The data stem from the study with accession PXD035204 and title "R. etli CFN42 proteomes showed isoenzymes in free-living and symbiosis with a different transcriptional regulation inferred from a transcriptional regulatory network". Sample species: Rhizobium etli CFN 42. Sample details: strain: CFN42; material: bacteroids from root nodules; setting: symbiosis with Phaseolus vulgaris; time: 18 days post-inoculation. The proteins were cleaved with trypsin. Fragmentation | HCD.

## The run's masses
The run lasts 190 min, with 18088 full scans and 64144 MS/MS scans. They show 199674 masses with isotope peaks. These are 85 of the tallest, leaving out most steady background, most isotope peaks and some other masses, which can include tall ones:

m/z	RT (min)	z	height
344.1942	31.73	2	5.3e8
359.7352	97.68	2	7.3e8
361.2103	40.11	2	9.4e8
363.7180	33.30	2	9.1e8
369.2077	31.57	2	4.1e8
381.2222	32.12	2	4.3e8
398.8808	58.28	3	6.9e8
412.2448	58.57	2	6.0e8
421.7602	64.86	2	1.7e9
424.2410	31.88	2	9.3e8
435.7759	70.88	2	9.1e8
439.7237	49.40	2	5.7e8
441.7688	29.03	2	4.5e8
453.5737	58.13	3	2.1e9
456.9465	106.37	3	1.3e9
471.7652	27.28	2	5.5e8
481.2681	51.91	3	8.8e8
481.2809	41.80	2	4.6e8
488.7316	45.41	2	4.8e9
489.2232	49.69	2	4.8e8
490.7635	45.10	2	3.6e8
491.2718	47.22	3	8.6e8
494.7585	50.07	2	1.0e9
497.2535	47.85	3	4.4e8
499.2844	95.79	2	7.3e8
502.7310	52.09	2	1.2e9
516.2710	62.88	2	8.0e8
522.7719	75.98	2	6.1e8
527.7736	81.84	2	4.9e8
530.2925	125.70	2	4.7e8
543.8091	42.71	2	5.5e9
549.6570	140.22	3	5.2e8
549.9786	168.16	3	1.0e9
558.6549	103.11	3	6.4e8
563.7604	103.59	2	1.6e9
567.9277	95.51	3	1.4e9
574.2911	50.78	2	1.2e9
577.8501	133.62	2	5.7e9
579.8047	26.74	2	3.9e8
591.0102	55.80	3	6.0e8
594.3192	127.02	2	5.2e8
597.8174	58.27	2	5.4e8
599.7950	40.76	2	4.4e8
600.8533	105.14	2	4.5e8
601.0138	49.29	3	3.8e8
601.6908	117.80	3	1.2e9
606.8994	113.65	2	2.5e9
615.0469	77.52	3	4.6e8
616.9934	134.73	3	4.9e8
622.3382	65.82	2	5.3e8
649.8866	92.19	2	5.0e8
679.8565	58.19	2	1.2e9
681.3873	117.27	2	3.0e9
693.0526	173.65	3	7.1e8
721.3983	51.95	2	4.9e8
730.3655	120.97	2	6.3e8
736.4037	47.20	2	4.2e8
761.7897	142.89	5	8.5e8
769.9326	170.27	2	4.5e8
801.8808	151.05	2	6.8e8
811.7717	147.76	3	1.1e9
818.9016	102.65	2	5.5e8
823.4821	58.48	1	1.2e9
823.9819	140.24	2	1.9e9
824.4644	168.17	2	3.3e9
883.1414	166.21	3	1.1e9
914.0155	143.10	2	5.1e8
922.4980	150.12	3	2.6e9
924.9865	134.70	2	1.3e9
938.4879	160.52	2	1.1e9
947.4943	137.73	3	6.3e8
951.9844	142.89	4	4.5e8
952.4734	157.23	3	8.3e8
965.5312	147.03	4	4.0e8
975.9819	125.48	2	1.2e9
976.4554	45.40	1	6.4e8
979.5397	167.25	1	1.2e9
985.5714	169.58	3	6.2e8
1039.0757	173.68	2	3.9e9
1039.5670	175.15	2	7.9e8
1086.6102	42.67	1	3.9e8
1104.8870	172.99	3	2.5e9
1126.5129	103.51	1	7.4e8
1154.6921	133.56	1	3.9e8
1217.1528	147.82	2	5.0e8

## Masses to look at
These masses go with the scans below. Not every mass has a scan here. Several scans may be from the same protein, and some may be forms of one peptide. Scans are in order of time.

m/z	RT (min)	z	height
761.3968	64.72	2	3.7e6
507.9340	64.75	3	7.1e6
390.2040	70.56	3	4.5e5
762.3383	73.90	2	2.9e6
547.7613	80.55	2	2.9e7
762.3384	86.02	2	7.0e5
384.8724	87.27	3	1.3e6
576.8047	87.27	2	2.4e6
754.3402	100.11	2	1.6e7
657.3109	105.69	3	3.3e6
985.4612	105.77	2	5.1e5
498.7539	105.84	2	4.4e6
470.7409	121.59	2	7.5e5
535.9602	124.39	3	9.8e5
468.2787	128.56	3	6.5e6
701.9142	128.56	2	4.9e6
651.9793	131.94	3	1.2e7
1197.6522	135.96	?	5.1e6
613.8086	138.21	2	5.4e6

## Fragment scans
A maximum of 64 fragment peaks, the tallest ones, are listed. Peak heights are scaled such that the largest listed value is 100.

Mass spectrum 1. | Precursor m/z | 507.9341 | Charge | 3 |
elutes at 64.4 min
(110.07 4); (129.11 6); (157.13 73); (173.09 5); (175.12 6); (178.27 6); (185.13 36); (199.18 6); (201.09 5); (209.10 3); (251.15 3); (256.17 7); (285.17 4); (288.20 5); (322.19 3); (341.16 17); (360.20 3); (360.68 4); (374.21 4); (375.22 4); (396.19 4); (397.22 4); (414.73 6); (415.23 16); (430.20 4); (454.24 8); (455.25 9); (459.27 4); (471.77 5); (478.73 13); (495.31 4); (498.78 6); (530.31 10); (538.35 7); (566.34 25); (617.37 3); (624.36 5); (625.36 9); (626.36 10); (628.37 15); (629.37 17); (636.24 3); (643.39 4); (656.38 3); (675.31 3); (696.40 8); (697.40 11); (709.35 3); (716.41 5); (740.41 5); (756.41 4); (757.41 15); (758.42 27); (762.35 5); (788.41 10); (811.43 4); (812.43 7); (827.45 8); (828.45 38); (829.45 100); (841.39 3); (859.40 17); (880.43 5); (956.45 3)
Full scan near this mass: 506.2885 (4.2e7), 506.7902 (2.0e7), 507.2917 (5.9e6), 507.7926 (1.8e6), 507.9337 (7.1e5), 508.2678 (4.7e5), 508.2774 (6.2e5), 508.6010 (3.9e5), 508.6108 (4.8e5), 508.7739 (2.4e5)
Best match: RQPLAPPSSYYSR [99%]
From: Trans-aconitate 2-methyltransferase (tam, Q2KAZ5)
Peak identities: 175.12 -> y1, 675.31 -> y5, 762.35 -> y6, 859.40 -> y7, 430.20 -> y7²⁺, 956.45 -> y8, 478.73 -> y8²⁺, 285.17 -> b2, 495.31 -> b4, 566.34 -> b5, 841.39 -> y7-H2O, 538.35 -> a5
Probable second peptide in the scan: HNISNATAAIAVANR [z=3] - 360.20 -> y3, 459.27 -> y4, 530.31 -> y5, 643.39 -> y6, 880.43 -> b9

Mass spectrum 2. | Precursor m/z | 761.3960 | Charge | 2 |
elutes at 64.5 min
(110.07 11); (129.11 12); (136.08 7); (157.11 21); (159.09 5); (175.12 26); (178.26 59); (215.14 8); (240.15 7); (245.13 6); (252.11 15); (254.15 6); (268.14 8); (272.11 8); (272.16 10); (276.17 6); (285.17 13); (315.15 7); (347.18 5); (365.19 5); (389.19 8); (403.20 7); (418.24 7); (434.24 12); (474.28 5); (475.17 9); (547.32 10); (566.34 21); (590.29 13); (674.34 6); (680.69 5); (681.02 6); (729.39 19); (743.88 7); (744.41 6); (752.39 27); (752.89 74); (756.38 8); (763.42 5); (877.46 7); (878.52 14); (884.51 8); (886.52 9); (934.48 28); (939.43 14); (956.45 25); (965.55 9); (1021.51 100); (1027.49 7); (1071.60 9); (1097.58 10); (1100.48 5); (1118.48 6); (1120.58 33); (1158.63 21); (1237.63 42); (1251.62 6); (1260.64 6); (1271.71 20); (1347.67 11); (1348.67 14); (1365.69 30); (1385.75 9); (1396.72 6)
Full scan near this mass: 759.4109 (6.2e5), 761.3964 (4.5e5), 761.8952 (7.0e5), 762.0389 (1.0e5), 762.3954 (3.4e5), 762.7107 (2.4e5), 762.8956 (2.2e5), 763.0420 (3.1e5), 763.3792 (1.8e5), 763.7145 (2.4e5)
Same neutral mass as scan 1, at another charge and at about the same time. The peaks in common include that scan's b2, b5, y1 and y8.
Best match: RQPLAPPSSYYSR [99%]
From: Trans-aconitate 2-methyltransferase (tam, Q2KAZ5)
Peak identities: 175.12 -> y1, 956.45 -> y8, 1027.49 -> y9, 1237.63 -> y11, 1365.69 -> y12, 285.17 -> b2, 566.34 -> b5, 1097.58 -> b10, 1260.64 -> b11, 1347.67 -> b12, 674.34 -> b12²⁺, 157.11 -> y1-H2O, 245.13 -> y2-NH3, 939.43 -> y8-NH3, 1348.67 -> y12-NH3, 268.14 -> b2-NH3, 365.19 -> b3-NH3, 752.39 -> precursor-H2O²⁺, 752.89 -> precursor-NH3²⁺, 136.08 -> imm(Y)

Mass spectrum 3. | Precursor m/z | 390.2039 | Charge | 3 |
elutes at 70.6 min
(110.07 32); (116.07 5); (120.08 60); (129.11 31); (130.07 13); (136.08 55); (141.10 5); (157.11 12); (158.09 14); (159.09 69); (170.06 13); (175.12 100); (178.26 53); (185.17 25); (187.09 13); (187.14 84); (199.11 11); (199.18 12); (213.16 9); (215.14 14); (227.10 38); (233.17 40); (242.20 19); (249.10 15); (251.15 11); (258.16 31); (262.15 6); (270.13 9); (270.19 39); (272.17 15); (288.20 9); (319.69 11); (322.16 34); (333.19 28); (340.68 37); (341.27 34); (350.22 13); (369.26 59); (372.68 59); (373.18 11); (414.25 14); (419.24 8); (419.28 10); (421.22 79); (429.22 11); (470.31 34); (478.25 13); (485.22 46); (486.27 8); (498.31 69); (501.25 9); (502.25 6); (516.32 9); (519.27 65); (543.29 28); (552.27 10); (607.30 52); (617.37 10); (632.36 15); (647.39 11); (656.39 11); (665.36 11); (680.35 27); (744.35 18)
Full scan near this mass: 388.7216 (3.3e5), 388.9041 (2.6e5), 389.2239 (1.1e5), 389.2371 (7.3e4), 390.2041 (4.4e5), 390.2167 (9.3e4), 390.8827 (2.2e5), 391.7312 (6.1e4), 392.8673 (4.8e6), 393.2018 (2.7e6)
Best match: RLVEWYM(ox)R [99%]
From: Serine protein kinase protein (RHE_CH02817, Q2K6F1)
Peak identities: 175.12 -> y1, 322.16 -> y2, 485.22 -> y3, 270.19 -> b2, 369.26 -> b3, 498.31 -> b4, 157.11 -> y1-H2O, 158.09 -> y1-NH3, 258.16 -> y2-CH4SO, 421.22 -> y3-CH4SO, 242.20 -> a2, 341.27 -> a3, 470.31 -> a4, 136.08 -> imm(Y), 159.09 -> imm(W)

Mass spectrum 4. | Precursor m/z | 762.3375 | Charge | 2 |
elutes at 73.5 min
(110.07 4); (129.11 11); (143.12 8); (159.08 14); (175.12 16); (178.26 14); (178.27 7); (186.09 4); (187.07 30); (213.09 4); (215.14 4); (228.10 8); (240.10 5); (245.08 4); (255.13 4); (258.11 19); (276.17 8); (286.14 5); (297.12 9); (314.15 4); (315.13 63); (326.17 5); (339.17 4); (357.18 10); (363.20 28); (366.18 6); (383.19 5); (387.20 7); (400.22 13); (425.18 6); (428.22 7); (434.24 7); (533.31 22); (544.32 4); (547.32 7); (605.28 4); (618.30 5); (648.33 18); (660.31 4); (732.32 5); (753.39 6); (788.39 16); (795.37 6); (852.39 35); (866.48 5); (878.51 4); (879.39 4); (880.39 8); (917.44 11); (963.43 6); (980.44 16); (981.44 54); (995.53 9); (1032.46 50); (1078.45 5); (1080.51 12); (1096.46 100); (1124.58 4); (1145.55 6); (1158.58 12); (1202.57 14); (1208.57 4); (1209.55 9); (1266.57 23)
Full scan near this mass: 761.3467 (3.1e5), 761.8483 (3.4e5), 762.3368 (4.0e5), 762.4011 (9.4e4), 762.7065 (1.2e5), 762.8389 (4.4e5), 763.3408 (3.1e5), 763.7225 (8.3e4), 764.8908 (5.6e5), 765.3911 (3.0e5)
Best match: DAAGIDEGM(ox)DGISTR [99%]
From: Serine protein kinase protein (RHE_CH02817, Q2K6F1)
Peak identities: 175.12 -> y1, 276.17 -> y2, 363.20 -> y3, 533.31 -> y5, 648.33 -> y6, 795.37 -> y7, 852.39 -> y8, 981.44 -> y9, 1096.46 -> y10, 1209.55 -> y11, 605.28 -> y11²⁺, 1266.57 -> y12, 187.07 -> b2, 258.11 -> b3, 315.13 -> b4, 428.22 -> b5, 788.39 -> y8-CH4SO, 917.44 -> y9-CH4SO, 963.43 -> y9-H2O, 1032.46 -> y10-CH4SO, 1078.45 -> y10-H2O, 1145.55 -> y11-CH4SO, 1202.57 -> y12-CH4SO, 660.31 -> y13-H2O²⁺, 240.10 -> b3-H2O, 297.12 -> b4-H2O, 159.08 -> a2, 400.22 -> a5, 245.08 -> internal-DE, 286.14 -> internal-GID, 357.18 -> internal-AGID
Probable second peptide in the scan: EGQQVTFDTEPDR [z=2] - 387.20 -> y3, 732.32 -> y6, 879.39 -> y7, 980.44 -> y8

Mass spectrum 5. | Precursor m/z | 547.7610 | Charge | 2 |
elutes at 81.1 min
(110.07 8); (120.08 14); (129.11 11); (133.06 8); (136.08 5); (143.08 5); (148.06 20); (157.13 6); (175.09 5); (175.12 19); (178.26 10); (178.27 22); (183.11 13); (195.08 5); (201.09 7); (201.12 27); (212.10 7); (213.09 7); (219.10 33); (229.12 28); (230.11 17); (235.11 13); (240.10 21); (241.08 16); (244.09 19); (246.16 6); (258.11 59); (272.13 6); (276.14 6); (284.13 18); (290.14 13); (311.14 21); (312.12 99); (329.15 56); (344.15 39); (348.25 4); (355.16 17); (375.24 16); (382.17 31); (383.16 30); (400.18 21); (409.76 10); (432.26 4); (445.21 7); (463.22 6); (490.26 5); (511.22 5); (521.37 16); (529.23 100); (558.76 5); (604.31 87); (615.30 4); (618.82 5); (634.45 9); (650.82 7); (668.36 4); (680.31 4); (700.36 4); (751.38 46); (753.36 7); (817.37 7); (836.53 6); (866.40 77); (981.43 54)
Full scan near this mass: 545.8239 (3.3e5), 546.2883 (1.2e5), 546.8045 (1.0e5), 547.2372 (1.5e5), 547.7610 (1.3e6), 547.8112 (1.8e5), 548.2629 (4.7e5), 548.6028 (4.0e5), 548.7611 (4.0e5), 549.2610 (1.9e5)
Best match: LDDFGGDISR [99%]
From: Serine protein kinase protein (RHE_CH02817, Q2K6F1)
Peak identities: 175.12 -> y1, 375.24 -> y3, 490.26 -> y4, 604.31 -> y6, 751.38 -> y7, 866.40 -> y8, 981.43 -> y9, 229.12 -> b2, 344.15 -> b3, 201.12 -> a2, 120.08 -> imm(F)

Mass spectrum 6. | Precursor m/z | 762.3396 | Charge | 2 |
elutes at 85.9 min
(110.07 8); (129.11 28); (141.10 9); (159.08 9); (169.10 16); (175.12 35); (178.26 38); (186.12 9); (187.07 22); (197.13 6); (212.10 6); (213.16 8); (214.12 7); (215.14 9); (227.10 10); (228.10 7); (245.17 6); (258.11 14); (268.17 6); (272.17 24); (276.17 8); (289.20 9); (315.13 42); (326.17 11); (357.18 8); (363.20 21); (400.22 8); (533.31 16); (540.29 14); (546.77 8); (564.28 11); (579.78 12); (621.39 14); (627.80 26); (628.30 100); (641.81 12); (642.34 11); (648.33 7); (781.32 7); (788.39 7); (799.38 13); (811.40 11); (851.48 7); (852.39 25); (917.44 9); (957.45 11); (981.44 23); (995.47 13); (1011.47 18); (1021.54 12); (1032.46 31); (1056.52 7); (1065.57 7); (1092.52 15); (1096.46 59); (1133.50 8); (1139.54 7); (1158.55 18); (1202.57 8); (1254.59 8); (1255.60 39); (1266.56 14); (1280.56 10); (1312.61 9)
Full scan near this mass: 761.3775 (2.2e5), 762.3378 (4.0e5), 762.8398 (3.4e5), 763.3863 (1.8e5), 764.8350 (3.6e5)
Same precursor as scan 4, but 12 min later. Recurring here: that scan's y2, y3, y5, y6, y8, y9, y10 and y12.
Best match: DAAGIDEGM(ox)DGISTR [99%]
From: Serine protein kinase protein (RHE_CH02817, Q2K6F1)
Peak identities: 175.12 -> y1, 276.17 -> y2, 363.20 -> y3, 533.31 -> y5, 648.33 -> y6, 852.39 -> y8, 981.44 -> y9, 1096.46 -> y10, 1266.56 -> y12, 187.07 -> b2, 258.11 -> b3, 315.13 -> b4, 788.39 -> y8-CH4SO, 917.44 -> y9-CH4SO, 1032.46 -> y10-CH4SO, 1202.57 -> y12-CH4SO, 159.08 -> a2, 357.18 -> internal-AGID

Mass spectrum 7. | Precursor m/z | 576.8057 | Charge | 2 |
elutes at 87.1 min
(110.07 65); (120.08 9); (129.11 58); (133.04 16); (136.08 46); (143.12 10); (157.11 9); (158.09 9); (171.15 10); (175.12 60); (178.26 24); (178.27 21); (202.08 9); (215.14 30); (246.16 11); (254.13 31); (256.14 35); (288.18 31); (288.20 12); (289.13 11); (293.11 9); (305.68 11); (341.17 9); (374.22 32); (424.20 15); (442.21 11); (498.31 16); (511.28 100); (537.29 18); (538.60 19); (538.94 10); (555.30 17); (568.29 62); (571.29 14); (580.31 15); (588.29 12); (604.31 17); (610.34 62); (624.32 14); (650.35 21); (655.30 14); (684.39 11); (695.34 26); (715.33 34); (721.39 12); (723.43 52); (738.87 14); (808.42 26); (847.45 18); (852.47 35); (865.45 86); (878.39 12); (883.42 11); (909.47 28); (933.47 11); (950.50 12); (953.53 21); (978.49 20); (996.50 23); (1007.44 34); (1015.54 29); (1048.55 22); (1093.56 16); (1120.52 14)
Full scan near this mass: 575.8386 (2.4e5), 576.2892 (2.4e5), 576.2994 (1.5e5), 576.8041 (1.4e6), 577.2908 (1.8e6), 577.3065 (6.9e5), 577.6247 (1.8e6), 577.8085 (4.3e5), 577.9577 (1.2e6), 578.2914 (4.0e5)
Best match: RLVEWYMR [99%]
From: Serine protein kinase protein (RHE_CH02817, Q2K6F1)
Peak identities: 175.12 -> y1, 655.30 -> y4, 883.42 -> y6, 442.21 -> y6²⁺, 996.50 -> y7, 498.31 -> b4, 684.39 -> b5, 847.45 -> b6, 978.49 -> b7, 157.11 -> y1-H2O, 158.09 -> y1-NH3, 289.13 -> y2-NH3, 950.50 -> a7, 568.29 -> precursor-NH3²⁺, 136.08 -> imm(Y)

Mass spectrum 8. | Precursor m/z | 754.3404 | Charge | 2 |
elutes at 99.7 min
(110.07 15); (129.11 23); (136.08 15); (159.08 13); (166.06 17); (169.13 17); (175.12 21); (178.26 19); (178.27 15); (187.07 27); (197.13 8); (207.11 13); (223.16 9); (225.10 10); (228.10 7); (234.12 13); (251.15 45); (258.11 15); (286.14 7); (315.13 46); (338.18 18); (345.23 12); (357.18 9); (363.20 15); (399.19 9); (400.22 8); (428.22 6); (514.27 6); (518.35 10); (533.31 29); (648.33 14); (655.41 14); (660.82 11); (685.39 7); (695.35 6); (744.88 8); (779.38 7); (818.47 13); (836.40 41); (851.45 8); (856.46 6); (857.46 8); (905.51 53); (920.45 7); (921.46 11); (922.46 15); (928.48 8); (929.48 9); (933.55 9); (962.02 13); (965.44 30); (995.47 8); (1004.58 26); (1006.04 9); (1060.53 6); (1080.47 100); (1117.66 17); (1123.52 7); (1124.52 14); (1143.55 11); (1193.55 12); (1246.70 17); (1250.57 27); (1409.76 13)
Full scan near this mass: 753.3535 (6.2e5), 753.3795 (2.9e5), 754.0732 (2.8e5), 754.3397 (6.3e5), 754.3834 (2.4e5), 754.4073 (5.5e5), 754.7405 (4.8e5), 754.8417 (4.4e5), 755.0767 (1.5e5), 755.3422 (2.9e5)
Compared with scan 4, the neutral mass is about 15.99 Da lighter. Recurring here: scan 4's b2, b3, b4, b5, y1, y3, y5 and y6. Moved by the same mass: that scan's y7 to 779.38, y8 to 836.40, y9 to 965.44, y10 to 1080.47, y11 to 1193.55.
Best match: DAAGIDEGMDGISTR [99%]
From: Serine protein kinase protein (RHE_CH02817, Q2K6F1)
Peak identities: 175.12 -> y1, 363.20 -> y3, 533.31 -> y5, 648.33 -> y6, 779.38 -> y7, 836.40 -> y8, 965.44 -> y9, 1080.47 -> y10, 1193.55 -> y11, 1250.57 -> y12, 187.07 -> b2, 258.11 -> b3, 315.13 -> b4, 428.22 -> b5, 159.08 -> a2, 400.22 -> a5, 286.14 -> internal-GID, 357.18 -> internal-AGID

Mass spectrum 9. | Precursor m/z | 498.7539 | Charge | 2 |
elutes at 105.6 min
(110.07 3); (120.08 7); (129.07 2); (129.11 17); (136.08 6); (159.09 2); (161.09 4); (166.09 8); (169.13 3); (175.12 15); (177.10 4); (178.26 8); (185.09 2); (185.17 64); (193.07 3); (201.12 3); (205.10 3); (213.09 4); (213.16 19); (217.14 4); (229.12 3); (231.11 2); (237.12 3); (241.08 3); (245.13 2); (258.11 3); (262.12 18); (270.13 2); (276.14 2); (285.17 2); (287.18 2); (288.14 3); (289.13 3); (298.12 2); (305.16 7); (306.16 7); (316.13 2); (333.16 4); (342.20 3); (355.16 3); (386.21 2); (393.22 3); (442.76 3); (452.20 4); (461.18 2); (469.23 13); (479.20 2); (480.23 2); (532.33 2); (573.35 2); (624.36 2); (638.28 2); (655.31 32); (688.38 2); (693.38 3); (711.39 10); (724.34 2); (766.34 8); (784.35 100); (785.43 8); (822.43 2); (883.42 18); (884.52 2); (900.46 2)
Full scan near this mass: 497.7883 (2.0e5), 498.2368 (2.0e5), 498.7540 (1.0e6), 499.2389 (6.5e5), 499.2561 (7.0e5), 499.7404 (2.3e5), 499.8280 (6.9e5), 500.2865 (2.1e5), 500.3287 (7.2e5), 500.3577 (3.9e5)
Against scan 7, the neutral mass is about 156.10 Da lighter. Recurring here: scan 7's y1, y4 and y6. Shifted by that mass: that scan's b4 to 342.20 (b3 here).
Best match: LVEWYMR [99%]
From: Serine protein kinase protein (RHE_CH02817, Q2K6F1)
Peak identities: 175.12 -> y1, 306.16 -> y2, 469.23 -> y3, 655.31 -> y4, 784.35 -> y5, 883.42 -> y6, 213.16 -> b2, 342.20 -> b3, 289.13 -> y2-NH3, 452.20 -> y3-NH3, 638.28 -> y4-NH3, 766.34 -> y5-H2O, 185.17 -> a2, 201.12 -> internal-VE-CO, 229.12 -> internal-VE, 288.14 -> internal-EW-CO, 298.12 -> internal-EW-H2O, 316.13 -> internal-EW, 461.18 -> internal-EWY-H2O, 479.20 -> internal-EWY, 136.08 -> imm(Y), 159.09 -> imm(W)

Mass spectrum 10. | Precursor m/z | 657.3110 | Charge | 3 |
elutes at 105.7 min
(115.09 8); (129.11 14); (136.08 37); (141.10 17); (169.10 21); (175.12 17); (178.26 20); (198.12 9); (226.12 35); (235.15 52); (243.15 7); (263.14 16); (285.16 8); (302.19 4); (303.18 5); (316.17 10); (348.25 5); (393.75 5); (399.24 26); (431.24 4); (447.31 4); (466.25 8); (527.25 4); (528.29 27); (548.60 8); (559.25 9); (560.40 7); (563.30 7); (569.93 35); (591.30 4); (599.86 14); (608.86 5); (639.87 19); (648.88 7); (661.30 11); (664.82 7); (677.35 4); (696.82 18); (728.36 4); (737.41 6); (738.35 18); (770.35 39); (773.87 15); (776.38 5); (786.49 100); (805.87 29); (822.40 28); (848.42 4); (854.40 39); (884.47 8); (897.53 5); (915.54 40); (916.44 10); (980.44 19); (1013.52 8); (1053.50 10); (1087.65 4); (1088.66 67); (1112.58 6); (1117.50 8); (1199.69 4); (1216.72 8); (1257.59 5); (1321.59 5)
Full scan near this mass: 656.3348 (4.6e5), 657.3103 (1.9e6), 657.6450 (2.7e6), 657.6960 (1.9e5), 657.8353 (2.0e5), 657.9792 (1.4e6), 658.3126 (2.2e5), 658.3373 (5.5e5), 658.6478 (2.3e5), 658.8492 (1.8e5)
Best match: VYPAFAGFHGM(ox)EETIER [99%]
From: Serine protein kinase protein (RHE_CH02817, Q2K6F1)
Peak identities: 175.12 -> y1, 776.38 -> y6, 980.44 -> y8, 1117.50 -> y9, 559.25 -> y9²⁺, 1321.59 -> y11, 661.30 -> y11²⁺, 696.82 -> y12²⁺, 770.35 -> y13²⁺, 805.87 -> y14²⁺, 854.40 -> y15²⁺, 569.93 -> y15³⁺, 263.14 -> b2, 431.24 -> b4, 916.44 -> y8-CH4SO, 1053.50 -> y9-CH4SO, 1257.59 -> y11-CH4SO, 664.82 -> y12-CH4SO²⁺, 738.35 -> y13-CH4SO²⁺, 773.87 -> y14-CH4SO²⁺, 822.40 -> y15-CH4SO²⁺, 235.15 -> a2, 316.17 -> internal-PAF, 591.30 -> internal-PAFAGF, 136.08 -> imm(Y)

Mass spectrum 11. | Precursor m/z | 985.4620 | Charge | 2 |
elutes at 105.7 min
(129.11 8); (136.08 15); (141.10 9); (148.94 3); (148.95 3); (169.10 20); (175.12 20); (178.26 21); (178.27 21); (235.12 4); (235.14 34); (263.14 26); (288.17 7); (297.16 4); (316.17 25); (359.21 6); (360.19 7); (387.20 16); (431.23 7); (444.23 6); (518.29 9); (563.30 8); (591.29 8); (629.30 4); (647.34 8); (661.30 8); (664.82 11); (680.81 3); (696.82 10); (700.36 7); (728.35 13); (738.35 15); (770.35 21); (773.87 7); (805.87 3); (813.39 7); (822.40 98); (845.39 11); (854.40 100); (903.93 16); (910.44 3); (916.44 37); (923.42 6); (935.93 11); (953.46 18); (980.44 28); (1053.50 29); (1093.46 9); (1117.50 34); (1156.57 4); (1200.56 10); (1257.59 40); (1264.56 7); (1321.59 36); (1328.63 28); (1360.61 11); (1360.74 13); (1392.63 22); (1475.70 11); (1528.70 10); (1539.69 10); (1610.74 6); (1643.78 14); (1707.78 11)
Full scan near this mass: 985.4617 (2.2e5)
The same neutral mass as scan 10, in a different charge state and at about the same time. The peaks in common include that scan's y8, y9, y11, y11²⁺, y12²⁺, y13²⁺, y14²⁺ and y15²⁺.
Best match: VYPAFAGFHGM(ox)EETIER [99%]
From: Serine protein kinase protein (RHE_CH02817, Q2K6F1)
Peak identities: 175.12 -> y1, 518.29 -> y4, 647.34 -> y5, 923.42 -> y7, 980.44 -> y8, 1117.50 -> y9, 1264.56 -> y10, 1321.59 -> y11, 661.30 -> y11²⁺, 1392.63 -> y12, 696.82 -> y12²⁺, 1539.69 -> y13, 770.35 -> y13²⁺, 1610.74 -> y14, 805.87 -> y14²⁺, 1707.78 -> y15, 854.40 -> y15²⁺, 935.93 -> y16²⁺, 263.14 -> b2, 360.19 -> b3, 431.23 -> b4, 916.44 -> y8-CH4SO, 1053.50 -> y9-CH4SO, 1257.59 -> y11-CH4SO, 629.30 -> y11-CH4SO²⁺, 1328.63 -> y12-CH4SO, 664.82 -> y12-CH4SO²⁺, 1475.70 -> y13-CH4SO, 738.35 -> y13-CH4SO²⁺, 773.87 -> y14-CH4SO²⁺, 1643.78 -> y15-CH4SO, 822.40 -> y15-CH4SO²⁺, 845.39 -> y15-H2O²⁺, 903.93 -> y16-CH4SO²⁺, 235.14 -> a2, 953.46 -> precursor-CH4SO²⁺, 141.10 -> internal-PA-CO, 169.10 -> internal-PA, 316.17 -> internal-PAF, 387.20 -> internal-PAFA, 444.23 -> internal-PAFAG, 591.29 -> internal-PAFAGF, 136.08 -> imm(Y)

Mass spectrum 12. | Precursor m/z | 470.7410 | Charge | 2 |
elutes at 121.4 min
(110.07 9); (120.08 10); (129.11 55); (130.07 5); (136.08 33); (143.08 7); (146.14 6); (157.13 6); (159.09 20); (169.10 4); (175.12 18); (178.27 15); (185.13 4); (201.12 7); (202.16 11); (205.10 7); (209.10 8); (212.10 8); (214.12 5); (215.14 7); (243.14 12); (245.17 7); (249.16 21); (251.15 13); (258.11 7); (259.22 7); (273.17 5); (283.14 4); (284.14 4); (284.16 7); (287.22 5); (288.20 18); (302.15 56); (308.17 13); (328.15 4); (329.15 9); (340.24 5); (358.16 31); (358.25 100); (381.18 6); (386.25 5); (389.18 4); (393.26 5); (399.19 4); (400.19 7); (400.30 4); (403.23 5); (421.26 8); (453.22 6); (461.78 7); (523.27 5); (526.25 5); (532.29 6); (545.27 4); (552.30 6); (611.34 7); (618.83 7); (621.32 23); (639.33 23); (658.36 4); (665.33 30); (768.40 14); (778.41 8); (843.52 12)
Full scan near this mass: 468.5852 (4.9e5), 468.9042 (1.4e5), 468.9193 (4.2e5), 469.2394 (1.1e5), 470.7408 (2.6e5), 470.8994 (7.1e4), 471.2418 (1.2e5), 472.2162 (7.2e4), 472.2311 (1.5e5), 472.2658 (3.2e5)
Best match: LHGLMSPW [99%]
From: Serine protein kinase protein (RHE_CH02817, Q2K6F1)
Peak identities: 205.10 -> y1, 302.15 -> y2, 389.18 -> y3, 251.15 -> b2, 308.17 -> b3, 421.26 -> b4, 552.30 -> b5, 639.33 -> b6, 284.14 -> y2-H2O, 621.32 -> b6-H2O, 393.26 -> a4, 611.34 -> a6, 110.07 -> imm(H), 159.09 -> imm(W)

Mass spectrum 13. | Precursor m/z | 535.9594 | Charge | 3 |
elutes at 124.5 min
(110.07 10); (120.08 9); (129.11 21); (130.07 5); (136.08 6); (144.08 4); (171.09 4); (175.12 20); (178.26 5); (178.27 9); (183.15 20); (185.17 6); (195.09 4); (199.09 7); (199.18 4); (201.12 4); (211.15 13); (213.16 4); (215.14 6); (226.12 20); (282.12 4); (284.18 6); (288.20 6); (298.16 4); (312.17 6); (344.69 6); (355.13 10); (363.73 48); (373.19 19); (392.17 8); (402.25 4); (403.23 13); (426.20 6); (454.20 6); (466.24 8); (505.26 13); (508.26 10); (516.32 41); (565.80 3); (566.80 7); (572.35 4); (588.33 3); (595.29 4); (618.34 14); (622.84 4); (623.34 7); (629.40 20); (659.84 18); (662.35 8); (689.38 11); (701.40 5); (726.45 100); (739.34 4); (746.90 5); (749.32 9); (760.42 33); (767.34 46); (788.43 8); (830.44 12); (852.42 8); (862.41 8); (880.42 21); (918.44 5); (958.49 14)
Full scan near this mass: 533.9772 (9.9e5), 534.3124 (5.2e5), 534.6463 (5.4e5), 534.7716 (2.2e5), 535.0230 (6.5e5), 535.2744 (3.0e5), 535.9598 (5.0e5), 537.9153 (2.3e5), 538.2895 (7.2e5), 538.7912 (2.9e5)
Best match: GHSLAEDGLPLLVER [99%]
From: Phosphoglycolate phosphatase (gph2, Q2K7M5)
Peak identities: 175.12 -> y1, 403.23 -> y3, 516.32 -> y4, 629.40 -> y5, 726.45 -> y6, 363.73 -> y6²⁺, 195.09 -> b2, 282.12 -> b3, 466.24 -> b5, 595.29 -> b6, 767.34 -> b8, 880.42 -> b9, 749.32 -> b8-H2O, 862.41 -> b9-H2O, 739.34 -> a8, 852.42 -> a9, 183.15 -> internal-LP-CO, 185.17 -> internal-LV-CO, 201.12 -> internal-SL, 211.15 -> internal-LP, 213.16 -> internal-LV, 110.07 -> imm(H)

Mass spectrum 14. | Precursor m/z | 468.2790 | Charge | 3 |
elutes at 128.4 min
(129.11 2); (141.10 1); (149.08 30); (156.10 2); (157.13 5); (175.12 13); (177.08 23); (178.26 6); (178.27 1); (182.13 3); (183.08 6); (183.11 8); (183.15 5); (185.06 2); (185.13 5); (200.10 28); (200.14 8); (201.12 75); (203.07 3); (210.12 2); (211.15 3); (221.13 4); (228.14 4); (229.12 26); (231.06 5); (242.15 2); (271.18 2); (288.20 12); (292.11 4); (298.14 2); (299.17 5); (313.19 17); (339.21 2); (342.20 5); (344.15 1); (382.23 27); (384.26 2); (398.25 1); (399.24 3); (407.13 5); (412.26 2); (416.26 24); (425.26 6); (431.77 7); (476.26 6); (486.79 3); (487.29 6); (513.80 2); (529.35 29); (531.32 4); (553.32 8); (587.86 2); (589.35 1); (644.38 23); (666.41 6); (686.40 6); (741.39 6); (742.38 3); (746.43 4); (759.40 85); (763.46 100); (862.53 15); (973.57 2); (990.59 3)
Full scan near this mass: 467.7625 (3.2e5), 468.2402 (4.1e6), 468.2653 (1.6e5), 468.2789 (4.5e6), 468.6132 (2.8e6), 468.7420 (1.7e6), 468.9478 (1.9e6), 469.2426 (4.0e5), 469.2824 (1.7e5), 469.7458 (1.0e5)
Best match: DLLAQVPLQHLR [99%]
From: Trans-aconitate 2-methyltransferase (tam, Q2KAZ5)
Peak identities: 175.12 -> y1, 288.20 -> y2, 425.26 -> y3, 553.32 -> y4, 666.41 -> y5, 763.46 -> y6, 382.23 -> y6²⁺, 862.53 -> y7, 431.77 -> y7²⁺, 990.59 -> y8, 531.32 -> y9²⁺, 587.86 -> y10²⁺, 229.12 -> b2, 342.20 -> b3, 271.18 -> y2-NH3, 746.43 -> y6-NH3, 973.57 -> y8-NH3, 487.29 -> y8-NH3²⁺, 201.12 -> a2, 157.13 -> internal-LA-CO, 183.15 -> internal-PL-CO, 185.13 -> internal-LA, 200.10 -> internal-AQ, 200.14 -> internal-QV-CO, 211.15 -> internal-PL, 228.14 -> internal-QV, 242.15 -> internal-LQ, 299.17 -> internal-AQV, 313.19 -> internal-LAQ, 339.21 -> internal-PLQ, 412.26 -> internal-LAQV, 476.26 -> internal-PLQH, 589.35 -> internal-PLQHL

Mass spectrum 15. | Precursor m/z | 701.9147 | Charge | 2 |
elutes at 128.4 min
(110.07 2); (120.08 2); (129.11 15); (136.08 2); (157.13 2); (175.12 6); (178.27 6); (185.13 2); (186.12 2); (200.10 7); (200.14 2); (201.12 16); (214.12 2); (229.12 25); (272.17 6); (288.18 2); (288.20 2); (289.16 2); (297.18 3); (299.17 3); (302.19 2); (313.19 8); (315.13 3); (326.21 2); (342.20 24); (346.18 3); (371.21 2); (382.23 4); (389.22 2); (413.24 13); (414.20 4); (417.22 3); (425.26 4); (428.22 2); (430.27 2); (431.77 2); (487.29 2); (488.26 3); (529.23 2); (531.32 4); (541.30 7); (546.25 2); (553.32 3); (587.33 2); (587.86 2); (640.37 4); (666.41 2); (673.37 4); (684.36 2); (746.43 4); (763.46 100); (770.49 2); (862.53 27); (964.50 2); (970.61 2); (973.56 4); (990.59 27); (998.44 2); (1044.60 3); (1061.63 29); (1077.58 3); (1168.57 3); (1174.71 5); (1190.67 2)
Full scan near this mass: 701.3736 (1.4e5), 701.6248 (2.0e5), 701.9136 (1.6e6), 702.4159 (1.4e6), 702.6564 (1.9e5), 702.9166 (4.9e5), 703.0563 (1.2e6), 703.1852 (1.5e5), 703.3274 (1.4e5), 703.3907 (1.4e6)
The same neutral mass as scan 14, at another charge and at about the same time. The peaks in common include scan 14's y5, y6, y6²⁺, y7, y7²⁺, y8, y9²⁺ and y10²⁺.
Best match: DLLAQVPLQHLR [99%]
From: Trans-aconitate 2-methyltransferase (tam, Q2KAZ5)
Peak identities: 175.12 -> y1, 288.20 -> y2, 425.26 -> y3, 553.32 -> y4, 666.41 -> y5, 763.46 -> y6, 382.23 -> y6²⁺, 862.53 -> y7, 431.77 -> y7²⁺, 990.59 -> y8, 1061.63 -> y9, 531.32 -> y9²⁺, 1174.71 -> y10, 587.86 -> y10²⁺, 229.12 -> b2, 342.20 -> b3, 413.24 -> b4, 541.30 -> b5, 640.37 -> b6, 746.43 -> y6-NH3, 973.56 -> y8-NH3, 487.29 -> y8-NH3²⁺, 1044.60 -> y9-NH3, 201.12 -> a2, 157.13 -> internal-LA-CO, 185.13 -> internal-LA, 200.10 -> internal-AQ, 299.17 -> internal-AQV, 313.19 -> internal-LAQ, 110.07 -> imm(H)

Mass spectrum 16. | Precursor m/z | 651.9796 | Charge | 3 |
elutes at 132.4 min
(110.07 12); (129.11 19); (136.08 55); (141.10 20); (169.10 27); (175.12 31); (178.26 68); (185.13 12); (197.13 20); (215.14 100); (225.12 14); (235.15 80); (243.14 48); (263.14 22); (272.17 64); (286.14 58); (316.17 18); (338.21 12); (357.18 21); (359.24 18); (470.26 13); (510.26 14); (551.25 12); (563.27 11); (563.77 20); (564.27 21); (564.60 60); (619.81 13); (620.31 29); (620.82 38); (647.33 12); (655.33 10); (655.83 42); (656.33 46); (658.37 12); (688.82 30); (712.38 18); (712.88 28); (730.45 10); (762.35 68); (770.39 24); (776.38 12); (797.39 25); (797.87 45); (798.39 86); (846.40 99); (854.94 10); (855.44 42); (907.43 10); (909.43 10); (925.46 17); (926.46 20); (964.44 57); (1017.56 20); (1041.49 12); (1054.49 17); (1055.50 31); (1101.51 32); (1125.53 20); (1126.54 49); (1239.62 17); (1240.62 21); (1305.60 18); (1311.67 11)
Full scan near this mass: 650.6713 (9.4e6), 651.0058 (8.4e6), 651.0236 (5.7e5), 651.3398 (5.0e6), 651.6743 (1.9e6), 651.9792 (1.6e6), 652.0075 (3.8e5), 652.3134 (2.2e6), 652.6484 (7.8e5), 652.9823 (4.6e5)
Relative to scan 11, the neutral mass is about 15.99 Da lighter. The peaks in common include scan 11's b2, y1 and y5. Moved by the same mass, divided by the ion's charge: that scan's y7 to 907.43, y8 to 964.44, y9 to 1101.51, y11 to 1305.60, y12²⁺ to 688.82.
Best match: VYPAFAGFHGMEETIER [99%]
From: Serine protein kinase protein (RHE_CH02817, Q2K6F1)
Peak identities: 175.12 -> y1, 647.33 -> y5, 776.38 -> y6, 907.43 -> y7, 964.44 -> y8, 1101.51 -> y9, 551.25 -> y9²⁺, 1305.60 -> y11, 688.82 -> y12²⁺, 762.35 -> y13²⁺, 797.87 -> y14²⁺, 846.40 -> y15²⁺, 564.60 -> y15³⁺, 263.14 -> b2, 235.15 -> a2, 316.17 -> internal-PAF, 110.07 -> imm(H), 136.08 -> imm(Y)
Probable second peptide in the scan: ELLGDLALAEQGHEDIAR [z=3] - 243.14 -> b2, 359.24 -> y3, 797.39 -> y7, 925.46 -> y8, 1054.49 -> y9, 1125.53 -> y10

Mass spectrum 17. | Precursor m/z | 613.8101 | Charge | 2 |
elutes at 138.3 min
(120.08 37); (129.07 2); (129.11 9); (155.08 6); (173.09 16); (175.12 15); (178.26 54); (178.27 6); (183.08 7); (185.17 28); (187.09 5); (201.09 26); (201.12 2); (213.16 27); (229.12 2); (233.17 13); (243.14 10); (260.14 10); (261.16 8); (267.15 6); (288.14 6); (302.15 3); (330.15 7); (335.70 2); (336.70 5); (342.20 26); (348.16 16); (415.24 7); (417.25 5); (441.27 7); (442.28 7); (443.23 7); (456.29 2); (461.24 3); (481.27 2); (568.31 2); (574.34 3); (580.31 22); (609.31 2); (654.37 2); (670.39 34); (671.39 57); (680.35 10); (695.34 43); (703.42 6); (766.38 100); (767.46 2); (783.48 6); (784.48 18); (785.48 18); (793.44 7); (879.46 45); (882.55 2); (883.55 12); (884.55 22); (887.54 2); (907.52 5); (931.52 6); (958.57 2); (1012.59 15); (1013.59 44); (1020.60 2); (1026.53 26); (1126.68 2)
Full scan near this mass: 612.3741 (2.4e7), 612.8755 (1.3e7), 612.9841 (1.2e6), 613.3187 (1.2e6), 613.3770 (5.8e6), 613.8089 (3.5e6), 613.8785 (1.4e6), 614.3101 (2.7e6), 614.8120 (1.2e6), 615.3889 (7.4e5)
Best match: EAFLADYLER [99%]
From: Trans-aconitate 2-methyltransferase (tam, Q2KAZ5)
Peak identities: 175.12 -> y1, 417.25 -> y3, 580.31 -> y4, 695.34 -> y5, 766.38 -> y6, 879.46 -> y7, 1026.53 -> y8, 201.09 -> b2, 348.16 -> b3, 461.24 -> b4, 183.08 -> b2-H2O, 330.15 -> b3-H2O, 443.23 -> b4-H2O, 173.09 -> a2, 233.17 -> internal-FL-CO, 243.14 -> internal-LE, 261.16 -> internal-FL, 120.08 -> imm(F)
Probable second peptide in the scan: VLEVLPGIVER [z=2] - 213.16 -> b2, 342.20 -> b3, 441.27 -> b4, 670.39 -> y6, 783.48 -> y7

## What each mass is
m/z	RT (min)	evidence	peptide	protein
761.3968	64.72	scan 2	RQPLAPPSSYYSR	tam
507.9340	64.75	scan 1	RQPLAPPSSYYSR	tam
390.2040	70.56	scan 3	RLVEWYM(ox)R	Serine protein kinase protein (Q2K6F1)
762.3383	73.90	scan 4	DAAGIDEGM(ox)DGISTR	Serine protein kinase protein (Q2K6F1)
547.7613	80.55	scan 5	LDDFGGDISR	Serine protein kinase protein (Q2K6F1)
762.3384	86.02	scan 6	DAAGIDEGM(ox)DGISTR	Serine protein kinase protein (Q2K6F1)
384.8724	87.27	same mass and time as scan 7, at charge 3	RLVEWYMR	Serine protein kinase protein (Q2K6F1)
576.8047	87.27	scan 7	RLVEWYMR	Serine protein kinase protein (Q2K6F1)
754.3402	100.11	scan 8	DAAGIDEGMDGISTR	Serine protein kinase protein (Q2K6F1)
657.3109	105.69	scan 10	VYPAFAGFHGM(ox)EETIER	Serine protein kinase protein (Q2K6F1)
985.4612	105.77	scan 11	VYPAFAGFHGM(ox)EETIER	Serine protein kinase protein (Q2K6F1)
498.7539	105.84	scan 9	LVEWYMR	Serine protein kinase protein (Q2K6F1)
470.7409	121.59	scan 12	LHGLMSPW	Serine protein kinase protein (Q2K6F1)
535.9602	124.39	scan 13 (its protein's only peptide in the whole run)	GHSLAEDGLPLLVER	gph2 (rests on one peptide)
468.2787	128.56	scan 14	DLLAQVPLQHLR	tam
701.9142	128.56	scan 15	DLLAQVPLQHLR	tam
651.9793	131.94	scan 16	VYPAFAGFHGMEETIER	Serine protein kinase protein (Q2K6F1)
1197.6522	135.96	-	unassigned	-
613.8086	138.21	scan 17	EAFLADYLER	tam

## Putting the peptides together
- Scans 1, 2, 14, 15 and 17: 3 peptides of Trans-aconitate 2-methyltransferase (tam, Q2KAZ5). These scans cover residues 21-32, 161-173 and 220-229 of its 256 residues.
- Scans 3, 4, 5, 6, 7, 8, 9, 10, 11, 12 and 16: 6 peptides of Serine protein kinase protein (RHE_CH02817, Q2K6F1). These scans cover residues 21-37, 122-129, 134-143, 358-372 and 582-589 of its 594 residues.